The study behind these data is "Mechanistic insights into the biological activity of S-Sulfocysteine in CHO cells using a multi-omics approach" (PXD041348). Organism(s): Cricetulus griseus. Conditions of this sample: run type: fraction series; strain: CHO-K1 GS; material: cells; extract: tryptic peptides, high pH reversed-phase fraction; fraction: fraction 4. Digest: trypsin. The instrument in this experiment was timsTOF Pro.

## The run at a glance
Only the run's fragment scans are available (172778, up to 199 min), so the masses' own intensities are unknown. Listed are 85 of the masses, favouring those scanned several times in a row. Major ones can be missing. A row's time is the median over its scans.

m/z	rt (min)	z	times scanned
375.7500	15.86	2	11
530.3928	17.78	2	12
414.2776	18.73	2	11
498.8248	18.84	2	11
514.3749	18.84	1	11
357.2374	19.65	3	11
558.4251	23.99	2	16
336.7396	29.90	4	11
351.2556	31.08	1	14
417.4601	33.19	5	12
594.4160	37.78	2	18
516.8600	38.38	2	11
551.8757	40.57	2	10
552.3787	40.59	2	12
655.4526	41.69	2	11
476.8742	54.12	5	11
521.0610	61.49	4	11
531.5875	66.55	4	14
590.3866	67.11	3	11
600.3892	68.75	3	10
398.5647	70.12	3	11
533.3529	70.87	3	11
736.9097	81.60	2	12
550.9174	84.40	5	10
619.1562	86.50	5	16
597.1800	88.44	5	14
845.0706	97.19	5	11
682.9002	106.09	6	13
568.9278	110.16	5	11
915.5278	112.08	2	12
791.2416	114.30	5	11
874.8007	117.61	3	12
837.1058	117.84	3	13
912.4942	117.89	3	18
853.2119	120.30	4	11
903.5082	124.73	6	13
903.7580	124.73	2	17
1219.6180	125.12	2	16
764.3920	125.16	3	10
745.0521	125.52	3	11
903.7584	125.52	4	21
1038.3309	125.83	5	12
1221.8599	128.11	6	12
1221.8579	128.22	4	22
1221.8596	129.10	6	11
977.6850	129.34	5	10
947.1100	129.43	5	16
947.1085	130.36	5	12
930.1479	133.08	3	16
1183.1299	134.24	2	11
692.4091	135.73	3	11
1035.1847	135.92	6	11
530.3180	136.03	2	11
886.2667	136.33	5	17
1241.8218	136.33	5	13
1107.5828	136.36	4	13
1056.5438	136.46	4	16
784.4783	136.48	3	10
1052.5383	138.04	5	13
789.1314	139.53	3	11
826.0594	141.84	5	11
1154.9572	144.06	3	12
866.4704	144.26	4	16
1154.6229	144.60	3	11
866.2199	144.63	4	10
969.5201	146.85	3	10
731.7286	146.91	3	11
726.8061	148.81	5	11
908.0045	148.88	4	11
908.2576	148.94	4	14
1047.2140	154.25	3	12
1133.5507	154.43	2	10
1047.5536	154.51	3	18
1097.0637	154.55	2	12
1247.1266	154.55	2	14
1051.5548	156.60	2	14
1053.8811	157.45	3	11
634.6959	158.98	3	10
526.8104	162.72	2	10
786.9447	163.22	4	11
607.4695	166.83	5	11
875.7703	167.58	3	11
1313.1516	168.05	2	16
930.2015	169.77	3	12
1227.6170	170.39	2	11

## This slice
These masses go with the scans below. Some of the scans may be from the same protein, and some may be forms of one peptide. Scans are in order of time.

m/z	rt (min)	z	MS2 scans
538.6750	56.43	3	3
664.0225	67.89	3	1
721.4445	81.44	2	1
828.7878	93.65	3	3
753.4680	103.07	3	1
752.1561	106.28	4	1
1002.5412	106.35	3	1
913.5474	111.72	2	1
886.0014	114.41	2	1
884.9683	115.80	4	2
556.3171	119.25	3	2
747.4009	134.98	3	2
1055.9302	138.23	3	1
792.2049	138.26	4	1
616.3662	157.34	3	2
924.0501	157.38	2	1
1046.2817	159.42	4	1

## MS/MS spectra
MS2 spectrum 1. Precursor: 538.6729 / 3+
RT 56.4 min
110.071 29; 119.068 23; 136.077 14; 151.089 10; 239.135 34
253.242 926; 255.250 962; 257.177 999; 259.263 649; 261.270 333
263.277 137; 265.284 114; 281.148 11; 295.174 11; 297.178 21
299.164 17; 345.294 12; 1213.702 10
Proposed peptides: unassigned

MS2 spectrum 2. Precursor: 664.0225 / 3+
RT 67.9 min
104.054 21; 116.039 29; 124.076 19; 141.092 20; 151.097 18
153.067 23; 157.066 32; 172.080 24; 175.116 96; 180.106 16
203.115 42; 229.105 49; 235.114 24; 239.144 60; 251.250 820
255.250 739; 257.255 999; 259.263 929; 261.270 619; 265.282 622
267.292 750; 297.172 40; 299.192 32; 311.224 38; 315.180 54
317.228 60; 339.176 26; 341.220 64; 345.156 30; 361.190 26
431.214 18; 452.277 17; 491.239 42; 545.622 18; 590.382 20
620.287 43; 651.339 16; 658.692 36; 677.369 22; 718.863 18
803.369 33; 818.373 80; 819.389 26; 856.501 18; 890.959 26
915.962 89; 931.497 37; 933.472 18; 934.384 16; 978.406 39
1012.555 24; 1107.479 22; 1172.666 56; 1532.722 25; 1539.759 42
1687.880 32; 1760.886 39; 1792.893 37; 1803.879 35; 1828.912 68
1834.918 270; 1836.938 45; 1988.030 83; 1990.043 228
Proposed peptides: {"[TMTpro]-FK[TMTpro]QC[Carbamidomethyl]PTENMAR": "90%"}
From: U4/U6 small nuclear ribonucleoprotein Prp3 (Prpf3, G3H2W0)
Peak assignments:
- 175.116: y1
- 491.239: y4
- 620.287: y5
- 818.373: y7
- 978.406: y8
- 452.277: b1
- 1172.666: b4
- 677.369: b6-NH3++
- 1990.043: parent
- 104.054: Imm-M

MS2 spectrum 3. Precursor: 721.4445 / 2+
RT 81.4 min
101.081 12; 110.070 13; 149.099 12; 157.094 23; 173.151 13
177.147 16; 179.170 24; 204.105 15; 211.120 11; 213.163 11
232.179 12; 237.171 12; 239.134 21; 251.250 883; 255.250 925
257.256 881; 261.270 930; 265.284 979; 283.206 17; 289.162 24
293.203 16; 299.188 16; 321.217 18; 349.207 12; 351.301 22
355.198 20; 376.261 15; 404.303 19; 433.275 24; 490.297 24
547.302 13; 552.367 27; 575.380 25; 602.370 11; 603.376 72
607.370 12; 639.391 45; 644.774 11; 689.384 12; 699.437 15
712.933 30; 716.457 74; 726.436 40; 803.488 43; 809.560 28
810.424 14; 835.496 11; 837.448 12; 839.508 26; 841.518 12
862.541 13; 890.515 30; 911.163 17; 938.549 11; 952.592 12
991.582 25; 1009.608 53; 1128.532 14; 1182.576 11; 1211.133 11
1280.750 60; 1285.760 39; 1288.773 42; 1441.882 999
Proposed peptides: {"[TMTpro]-QGLLSSTK[TMTpro]": "90%"}
From: Disabled 2, mitogen-responsive phosphoprotein (Dab2, A0A8C2MQT1)
Peak assignments:
- 552.367: y2
- 639.391: y3
- 726.436: y4
- 839.508: y5
- 952.592: y6
- 1009.608: y7
- 433.275: b1
- 490.297: b2
- 603.376: b3
- 716.457: b4
- 803.488: b5
- 890.515: b6
- 991.582: b7
- 355.198: y4-NH3++
- 699.437: b4-NH3
- 575.380: a3
- 712.933: parent-NH3++
- 1441.882: parent

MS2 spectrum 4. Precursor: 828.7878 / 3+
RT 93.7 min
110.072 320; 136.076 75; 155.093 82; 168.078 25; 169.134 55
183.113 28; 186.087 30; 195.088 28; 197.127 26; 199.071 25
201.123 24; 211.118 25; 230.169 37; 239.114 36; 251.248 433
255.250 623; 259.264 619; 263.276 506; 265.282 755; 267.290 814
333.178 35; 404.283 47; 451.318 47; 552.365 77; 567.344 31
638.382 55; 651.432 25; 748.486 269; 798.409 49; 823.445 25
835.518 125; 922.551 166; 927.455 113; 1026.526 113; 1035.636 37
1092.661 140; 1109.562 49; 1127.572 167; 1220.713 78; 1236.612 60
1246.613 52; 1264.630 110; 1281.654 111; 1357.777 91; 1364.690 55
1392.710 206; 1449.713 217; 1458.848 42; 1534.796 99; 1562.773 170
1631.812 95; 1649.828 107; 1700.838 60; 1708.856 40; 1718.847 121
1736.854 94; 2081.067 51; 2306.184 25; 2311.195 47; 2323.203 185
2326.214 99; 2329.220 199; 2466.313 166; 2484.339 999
Proposed peptides: no peptide assigned

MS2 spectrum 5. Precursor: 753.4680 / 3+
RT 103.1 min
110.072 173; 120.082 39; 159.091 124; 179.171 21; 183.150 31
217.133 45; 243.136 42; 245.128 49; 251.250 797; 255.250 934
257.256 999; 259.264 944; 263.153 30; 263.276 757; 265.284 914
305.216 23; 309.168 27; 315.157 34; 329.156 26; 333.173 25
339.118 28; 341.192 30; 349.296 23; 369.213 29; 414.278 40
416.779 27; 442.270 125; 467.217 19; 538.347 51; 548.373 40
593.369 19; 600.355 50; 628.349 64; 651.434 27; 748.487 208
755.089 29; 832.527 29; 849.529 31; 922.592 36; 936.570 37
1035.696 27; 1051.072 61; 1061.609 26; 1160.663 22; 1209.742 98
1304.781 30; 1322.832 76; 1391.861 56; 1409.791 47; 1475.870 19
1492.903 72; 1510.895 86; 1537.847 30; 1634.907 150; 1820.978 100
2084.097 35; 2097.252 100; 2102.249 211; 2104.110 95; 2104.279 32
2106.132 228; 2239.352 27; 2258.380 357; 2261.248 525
Proposed peptides: {"[TMTpro]-K[TMTpro]ANLSSLSTPLSK[TMTpro]": "90%"}
From: Disabled 2, mitogen-responsive phosphoprotein (Dab2, A0A8C2MQT1)
Peak assignments:
- 538.347: y2
- 651.434: y3
- 748.487: y4
- 849.529: y5
- 936.570: y6
- 922.592: b3
- 1035.696: b4
- 1209.742: b6
- 1322.832: b7
- 1510.895: b9
- 1391.861: b8-H2O
- 1492.903: b9-H2O
- 2258.380: parent
- 305.216: tag ion

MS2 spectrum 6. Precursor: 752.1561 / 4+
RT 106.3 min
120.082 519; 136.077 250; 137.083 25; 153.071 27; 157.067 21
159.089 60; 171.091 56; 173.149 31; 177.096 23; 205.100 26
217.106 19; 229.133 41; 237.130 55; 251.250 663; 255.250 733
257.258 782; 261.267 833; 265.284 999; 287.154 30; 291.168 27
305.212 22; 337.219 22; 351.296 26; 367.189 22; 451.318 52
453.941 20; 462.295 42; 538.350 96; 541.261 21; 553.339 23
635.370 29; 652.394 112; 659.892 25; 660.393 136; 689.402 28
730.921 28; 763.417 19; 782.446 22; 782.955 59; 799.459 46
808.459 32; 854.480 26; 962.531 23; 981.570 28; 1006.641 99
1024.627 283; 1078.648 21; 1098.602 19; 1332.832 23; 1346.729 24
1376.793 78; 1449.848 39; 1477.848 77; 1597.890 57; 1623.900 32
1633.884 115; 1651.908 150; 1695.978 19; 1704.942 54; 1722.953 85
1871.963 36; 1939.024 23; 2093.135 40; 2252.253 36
Proposed peptides: {"[TMTpro]-K[TMTpro]GETPPTGTSSAFSSYFNSK[TMTpro]": "99%"}
From: Disabled 2, mitogen-responsive phosphoprotein (Dab2, A0A8C2MQT1)
Peak assignments:
- 451.318: y1
- 538.350: y2
- 652.394: y3
- 799.459: y4
- 962.531: y5
- 462.295: b3++
- 1024.627: b4
- 660.393: b7++
- 1376.793: b8
- 1477.848: b9
- 782.955: b10++
- 1651.908: b11
- 1722.953: b12
- 635.370: y3-NH3
- 782.446: y4-NH3
- 730.921: b9-NH3++
- 1633.884: b11-H2O
- 1704.942: b12-H2O
- 1939.024: b14-H2O
- 1449.848: a9
- 541.261: int. PPTGTS
- 120.082: Imm-F
- 136.077: Imm-Y
- 305.212: tag ion

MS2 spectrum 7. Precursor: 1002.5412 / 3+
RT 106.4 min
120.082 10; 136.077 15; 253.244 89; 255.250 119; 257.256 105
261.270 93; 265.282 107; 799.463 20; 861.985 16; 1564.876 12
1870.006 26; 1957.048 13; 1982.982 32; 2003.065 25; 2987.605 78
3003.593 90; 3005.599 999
Proposed peptides: {"[TMTpro]-K[TMTpro]GETPPTGTSSAFSSYFNSK[TMTpro]": "90%"}
From: Disabled 2, mitogen-responsive phosphoprotein (Dab2, A0A8C2MQT1)
Peak assignments:
- 799.463: y4
- 1564.876: b10
- 861.985: b12++
- 1870.006: b13
- 1957.048: b14
- 3005.599: parent
- 120.082: Imm-F
- 136.077: Imm-Y

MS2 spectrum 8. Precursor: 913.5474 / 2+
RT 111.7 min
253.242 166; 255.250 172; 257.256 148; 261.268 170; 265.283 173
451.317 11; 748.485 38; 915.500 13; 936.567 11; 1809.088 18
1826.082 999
Proposed peptides: {"[TMTpro]-ANLSSLSTPLSK[TMTpro]": "90%"}
From: Disabled 2, mitogen-responsive phosphoprotein (Dab2, A0A8C2MQT1)
Peak assignments:
- 451.317: y1
- 748.485: y4
- 936.567: y6
- 1826.082: parent

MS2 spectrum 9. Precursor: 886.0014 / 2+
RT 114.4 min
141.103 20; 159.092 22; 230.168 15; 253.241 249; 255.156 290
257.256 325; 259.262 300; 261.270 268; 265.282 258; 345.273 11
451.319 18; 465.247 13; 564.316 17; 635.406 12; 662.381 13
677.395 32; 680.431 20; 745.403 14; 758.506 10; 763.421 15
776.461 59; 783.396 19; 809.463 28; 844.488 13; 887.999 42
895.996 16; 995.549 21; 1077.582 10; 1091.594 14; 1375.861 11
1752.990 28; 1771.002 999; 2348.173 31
Proposed peptides: {"[TMTpro]-C[Carbamidomethyl]VLVWEGTAK[TMTpro]": "90%"}
From: U4/U6 small nuclear ribonucleoprotein Prp3 (Prpf3, G3H2W0)
Peak assignments:
- 451.319: y1
- 680.431: y4
- 809.463: y5
- 995.549: y6
- 465.247: b1
- 564.316: b2
- 677.395: b3
- 776.461: b4
- 1091.594: b6
- 1077.582: y7-NH3
- 1771.002: parent
- 159.092: Imm-W

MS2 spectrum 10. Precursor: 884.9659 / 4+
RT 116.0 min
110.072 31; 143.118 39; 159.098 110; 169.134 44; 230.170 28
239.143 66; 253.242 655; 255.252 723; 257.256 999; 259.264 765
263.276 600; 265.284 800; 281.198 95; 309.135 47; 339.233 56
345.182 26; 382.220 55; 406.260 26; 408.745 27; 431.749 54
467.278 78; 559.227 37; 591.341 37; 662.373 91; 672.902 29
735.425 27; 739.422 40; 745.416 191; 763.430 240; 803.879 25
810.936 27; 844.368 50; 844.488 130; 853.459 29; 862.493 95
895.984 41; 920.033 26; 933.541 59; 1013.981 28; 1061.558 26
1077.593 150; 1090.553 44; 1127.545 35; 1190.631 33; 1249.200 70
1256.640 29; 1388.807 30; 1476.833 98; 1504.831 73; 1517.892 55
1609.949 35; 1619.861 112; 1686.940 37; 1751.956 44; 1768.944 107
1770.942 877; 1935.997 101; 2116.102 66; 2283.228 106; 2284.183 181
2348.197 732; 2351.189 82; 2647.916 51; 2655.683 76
Proposed peptides: unidentified

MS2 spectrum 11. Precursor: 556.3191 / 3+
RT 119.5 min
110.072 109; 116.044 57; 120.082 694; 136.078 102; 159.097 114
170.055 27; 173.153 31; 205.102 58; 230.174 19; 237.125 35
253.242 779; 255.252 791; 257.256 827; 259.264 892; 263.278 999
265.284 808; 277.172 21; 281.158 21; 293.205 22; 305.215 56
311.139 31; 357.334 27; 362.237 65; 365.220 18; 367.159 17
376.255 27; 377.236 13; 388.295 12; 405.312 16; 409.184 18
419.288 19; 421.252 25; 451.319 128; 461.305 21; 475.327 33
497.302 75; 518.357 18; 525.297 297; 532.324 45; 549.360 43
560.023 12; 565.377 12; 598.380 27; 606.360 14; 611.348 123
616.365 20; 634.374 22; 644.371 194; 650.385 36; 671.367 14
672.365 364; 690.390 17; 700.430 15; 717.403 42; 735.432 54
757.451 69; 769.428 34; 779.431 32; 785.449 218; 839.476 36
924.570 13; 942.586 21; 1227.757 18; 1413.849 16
Proposed peptides: {"[TMTpro]-GYFLISAC[Carbamidomethyl]K[TMTpro]": "99%"}
From: Serine-threonine kinase receptor-associated protein (Strap, A0A8C2LHH8)
Peak assignments:
- 451.319: y1
- 611.348: y2
- 362.237: b1
- 525.297: b2
- 672.365: b3
- 785.449: b4
- 497.302: a2
- 644.371: a3
- 757.451: a4
- 120.082: Imm-F
- 305.215: tag ion

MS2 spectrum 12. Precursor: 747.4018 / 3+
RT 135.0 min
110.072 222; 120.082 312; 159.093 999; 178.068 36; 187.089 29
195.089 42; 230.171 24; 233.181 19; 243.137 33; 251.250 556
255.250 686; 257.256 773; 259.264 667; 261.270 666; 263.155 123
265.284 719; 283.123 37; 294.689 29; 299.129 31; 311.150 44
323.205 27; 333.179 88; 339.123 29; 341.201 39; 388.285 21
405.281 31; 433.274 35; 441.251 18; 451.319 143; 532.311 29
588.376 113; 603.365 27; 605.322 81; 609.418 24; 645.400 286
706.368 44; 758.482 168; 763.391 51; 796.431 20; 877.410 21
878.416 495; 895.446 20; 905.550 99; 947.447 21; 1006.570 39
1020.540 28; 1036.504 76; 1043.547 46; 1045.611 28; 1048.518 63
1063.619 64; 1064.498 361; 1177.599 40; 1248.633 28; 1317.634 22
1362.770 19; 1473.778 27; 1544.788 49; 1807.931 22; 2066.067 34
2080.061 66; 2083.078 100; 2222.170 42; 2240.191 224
Proposed peptides: {"[TMTpro]-QGDTGDWIGTFLGHK[TMTpro]": "99%"}
From: Serine-threonine kinase receptor-associated protein (Strap, A0A8C2LHH8)
Peak assignments:
- 451.319: y1
- 588.376: y2
- 294.689: y2++
- 645.400: y3
- 323.205: y3++
- 758.482: y4
- 905.550: y5
- 1063.619: y7
- 532.311: y7++
- 1362.770: y9
- 1807.931: y14
- 433.274: b1
- 605.322: b3
- 706.368: b4
- 763.391: b5
- 878.416: b6
- 1064.498: b7
- 895.446: b14++
- 1045.611: y7-H2O
- 1317.634: b10-H2O
- 405.281: a1
- 1036.504: a7
- 2240.191: parent
- 110.072: Imm-H
- 120.082: Imm-F
- 159.093: Imm-W

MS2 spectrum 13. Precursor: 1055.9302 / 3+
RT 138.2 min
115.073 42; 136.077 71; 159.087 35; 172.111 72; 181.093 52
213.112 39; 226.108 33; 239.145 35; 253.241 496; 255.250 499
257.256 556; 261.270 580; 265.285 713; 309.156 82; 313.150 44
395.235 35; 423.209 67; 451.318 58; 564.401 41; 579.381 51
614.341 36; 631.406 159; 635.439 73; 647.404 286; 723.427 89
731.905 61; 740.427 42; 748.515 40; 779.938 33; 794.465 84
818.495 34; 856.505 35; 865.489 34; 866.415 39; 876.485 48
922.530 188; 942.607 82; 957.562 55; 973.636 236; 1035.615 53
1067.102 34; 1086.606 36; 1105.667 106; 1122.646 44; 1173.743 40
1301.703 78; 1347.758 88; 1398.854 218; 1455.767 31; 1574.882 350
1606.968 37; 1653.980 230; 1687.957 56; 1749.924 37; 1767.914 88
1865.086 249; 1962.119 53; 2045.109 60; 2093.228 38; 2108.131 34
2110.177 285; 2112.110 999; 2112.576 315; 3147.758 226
Proposed peptides: {"[TMTpro]-VSGVPGGVETGGPGGPGTPGASLPQLALK[TMTpro]": "90%"}
From: Peroxisomal membrane protein 11B isoform X2 (Pex11b, A0A9J7JBN6)
Peak assignments:
- 451.318: y1
- 564.401: y2
- 635.439: y3
- 748.515: y4
- 973.636: y6
- 1173.743: y8
- 1398.854: y11
- 1653.980: y14
- 1865.086: y17
- 647.404: b4
- 957.562: b8
- 1086.606: b9
- 1301.703: b12
- 1455.767: b14
- 1767.914: b18
- 818.495: y14-H2O++
- 1962.119: y19-NH3
- 1749.924: b18-H2O
- 309.156: int. PGGP
- 313.150: int. TGGP

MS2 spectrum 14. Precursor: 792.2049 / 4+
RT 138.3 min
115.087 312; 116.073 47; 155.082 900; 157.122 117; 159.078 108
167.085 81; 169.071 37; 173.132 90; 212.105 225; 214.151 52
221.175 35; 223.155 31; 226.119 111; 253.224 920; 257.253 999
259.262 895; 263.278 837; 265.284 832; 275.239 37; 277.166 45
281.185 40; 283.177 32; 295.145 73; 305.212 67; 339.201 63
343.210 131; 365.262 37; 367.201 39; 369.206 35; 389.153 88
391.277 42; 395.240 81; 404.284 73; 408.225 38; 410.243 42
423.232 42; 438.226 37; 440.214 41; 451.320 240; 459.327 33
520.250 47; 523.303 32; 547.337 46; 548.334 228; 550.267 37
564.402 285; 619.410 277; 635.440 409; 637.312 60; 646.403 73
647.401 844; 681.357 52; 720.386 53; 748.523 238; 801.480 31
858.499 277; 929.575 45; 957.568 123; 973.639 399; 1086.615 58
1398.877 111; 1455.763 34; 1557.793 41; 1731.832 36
The same neutral mass as scan 13, in a different charge state and at about the same time. Shared peaks include scan 13's b9, b14, y1, y2, y3, y4, y6 and y11.
Proposed peptides: {"[TMTpro]-VSGVPGGVETGGPGGPGTPGASLPQLALK[TMTpro]": "90%"}
From: Peroxisomal membrane protein 11B isoform X2 (Pex11b, A0A9J7JBN6)
Peak assignments:
- 451.320: y1
- 564.402: y2
- 635.440: y3
- 748.523: y4
- 973.639: y6
- 1398.877: y11
- 404.284: b1
- 548.334: b3
- 647.401: b4
- 801.480: b6
- 858.499: b7
- 957.568: b8
- 1086.615: b9
- 1455.763: b14
- 619.410: a4
- 929.575: a8
- 226.119: int. PGA
- 339.201: int. LPQ
- 440.214: int. PGGVE
- 305.212: tag ion

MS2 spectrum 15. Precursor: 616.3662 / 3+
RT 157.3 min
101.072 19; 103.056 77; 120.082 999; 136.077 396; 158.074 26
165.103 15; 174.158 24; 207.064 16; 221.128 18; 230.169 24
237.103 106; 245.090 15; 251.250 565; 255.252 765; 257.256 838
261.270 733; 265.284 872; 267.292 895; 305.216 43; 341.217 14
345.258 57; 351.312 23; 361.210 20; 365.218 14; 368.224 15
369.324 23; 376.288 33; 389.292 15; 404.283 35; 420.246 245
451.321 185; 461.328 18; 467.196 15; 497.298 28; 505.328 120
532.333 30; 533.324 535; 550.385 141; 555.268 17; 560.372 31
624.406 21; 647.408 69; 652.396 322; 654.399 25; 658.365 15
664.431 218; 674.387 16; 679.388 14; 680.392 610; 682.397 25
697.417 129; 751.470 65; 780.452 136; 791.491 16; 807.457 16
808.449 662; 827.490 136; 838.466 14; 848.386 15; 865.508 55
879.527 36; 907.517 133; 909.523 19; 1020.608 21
Proposed peptides: {"[TMTpro]-DLFQVIYNVK[TMTpro]": "99%"}
From: Disabled 2, mitogen-responsive phosphoprotein (Dab2, A0A8C2MQT1)
Peak assignments:
- 451.321: y1
- 550.385: y2
- 664.431: y3
- 827.490: y4
- 420.246: b1
- 533.324: b2
- 680.392: b3
- 808.449: b4
- 907.517: b5
- 1020.608: b6
- 647.408: y3-NH3
- 505.328: a2
- 652.396: a3
- 780.452: a4
- 879.527: a5
- 341.217: int. QVI
- 101.072: Imm-Q
- 120.082: Imm-F
- 136.077: Imm-Y
- 305.216: tag ion

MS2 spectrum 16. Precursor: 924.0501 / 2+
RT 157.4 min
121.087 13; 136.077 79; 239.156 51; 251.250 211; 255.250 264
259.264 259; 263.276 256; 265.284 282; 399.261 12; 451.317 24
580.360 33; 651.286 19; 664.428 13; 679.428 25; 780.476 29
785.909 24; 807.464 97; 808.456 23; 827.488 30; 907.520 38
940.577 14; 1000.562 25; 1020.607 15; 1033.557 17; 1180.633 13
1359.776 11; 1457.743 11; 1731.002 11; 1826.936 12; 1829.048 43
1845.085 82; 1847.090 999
Same neutral mass as scan 15, at another charge and at about the same time. Recurring here: that scan's b4, b5, b6, y1, y3 and y4.
Proposed peptides: {"[TMTpro]-DLFQVIYNVK[TMTpro]": "90%"}
From: Disabled 2, mitogen-responsive phosphoprotein (Dab2, A0A8C2MQT1)
Peak assignments:
- 451.317: y1
- 664.428: y3
- 827.488: y4
- 940.577: y5
- 808.456: b4
- 907.520: b5
- 1020.607: b6
- 1847.090: parent
- 136.077: Imm-Y

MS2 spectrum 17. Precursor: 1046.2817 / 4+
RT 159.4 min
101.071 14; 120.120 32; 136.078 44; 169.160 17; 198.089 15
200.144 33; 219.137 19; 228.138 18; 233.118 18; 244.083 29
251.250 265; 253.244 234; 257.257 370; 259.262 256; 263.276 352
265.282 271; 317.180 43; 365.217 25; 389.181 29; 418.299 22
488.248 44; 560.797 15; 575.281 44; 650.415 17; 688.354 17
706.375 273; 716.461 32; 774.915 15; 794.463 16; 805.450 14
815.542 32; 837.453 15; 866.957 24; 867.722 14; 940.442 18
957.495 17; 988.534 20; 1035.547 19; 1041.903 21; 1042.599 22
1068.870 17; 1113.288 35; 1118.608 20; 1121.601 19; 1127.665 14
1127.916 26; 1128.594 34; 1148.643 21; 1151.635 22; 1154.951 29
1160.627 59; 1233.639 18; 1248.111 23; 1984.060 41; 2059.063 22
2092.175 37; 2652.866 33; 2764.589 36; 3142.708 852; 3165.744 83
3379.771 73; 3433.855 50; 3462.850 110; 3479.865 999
Proposed peptides: unknown

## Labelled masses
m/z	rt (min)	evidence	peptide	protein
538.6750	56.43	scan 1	not assigned	-
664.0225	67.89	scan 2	[TMTpro]-FK[TMTpro]QC[Carbamidomethyl]PTENMAR	Prpf3
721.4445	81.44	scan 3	[TMTpro]-QGLLSSTK[TMTpro]	Dab2
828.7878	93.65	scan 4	not assigned	-
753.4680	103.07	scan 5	[TMTpro]-K[TMTpro]ANLSSLSTPLSK[TMTpro]	Dab2
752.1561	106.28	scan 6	[TMTpro]-K[TMTpro]GETPPTGTSSAFSSYFNSK[TMTpro]	Dab2
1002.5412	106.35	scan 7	[TMTpro]-K[TMTpro]GETPPTGTSSAFSSYFNSK[TMTpro]	Dab2
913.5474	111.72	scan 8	[TMTpro]-ANLSSLSTPLSK[TMTpro]	Dab2
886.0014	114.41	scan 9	[TMTpro]-C[Carbamidomethyl]VLVWEGTAK[TMTpro]	Prpf3
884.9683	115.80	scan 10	not assigned	-
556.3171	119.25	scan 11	[TMTpro]-GYFLISAC[Carbamidomethyl]K[TMTpro]	Strap
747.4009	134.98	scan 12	[TMTpro]-QGDTGDWIGTFLGHK[TMTpro]	Strap
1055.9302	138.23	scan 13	[TMTpro]-VSGVPGGVETGGPGGPGTPGASLPQLALK[TMTpro]	Pex11b
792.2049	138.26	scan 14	[TMTpro]-VSGVPGGVETGGPGGPGTPGASLPQLALK[TMTpro]	Pex11b
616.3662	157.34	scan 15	[TMTpro]-DLFQVIYNVK[TMTpro]	Dab2
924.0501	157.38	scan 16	[TMTpro]-DLFQVIYNVK[TMTpro]	Dab2
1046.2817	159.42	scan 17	not assigned	-

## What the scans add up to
- Scans 2 and 9: 2 peptides of U4/U6 small nuclear ribonucleoprotein Prp3 (Prpf3, G3H2W0). These scans cover residues 630-639 and 648-658 of its 683 residues.
- Scans 3, 5, 6, 7, 8, 15 and 16: 5 peptides of Disabled 2, mitogen-responsive phosphoprotein (Dab2, A0A8C2MQT1). These scans cover residues 164-173, 321-333, 666-685 and 717-724 of its 765 residues.
- Scans 11 and 12: 2 peptides of Serine-threonine kinase receptor-associated protein (Strap, A0A8C2LHH8). These scans cover residues 29-37 and 45-59 of its 350 residues.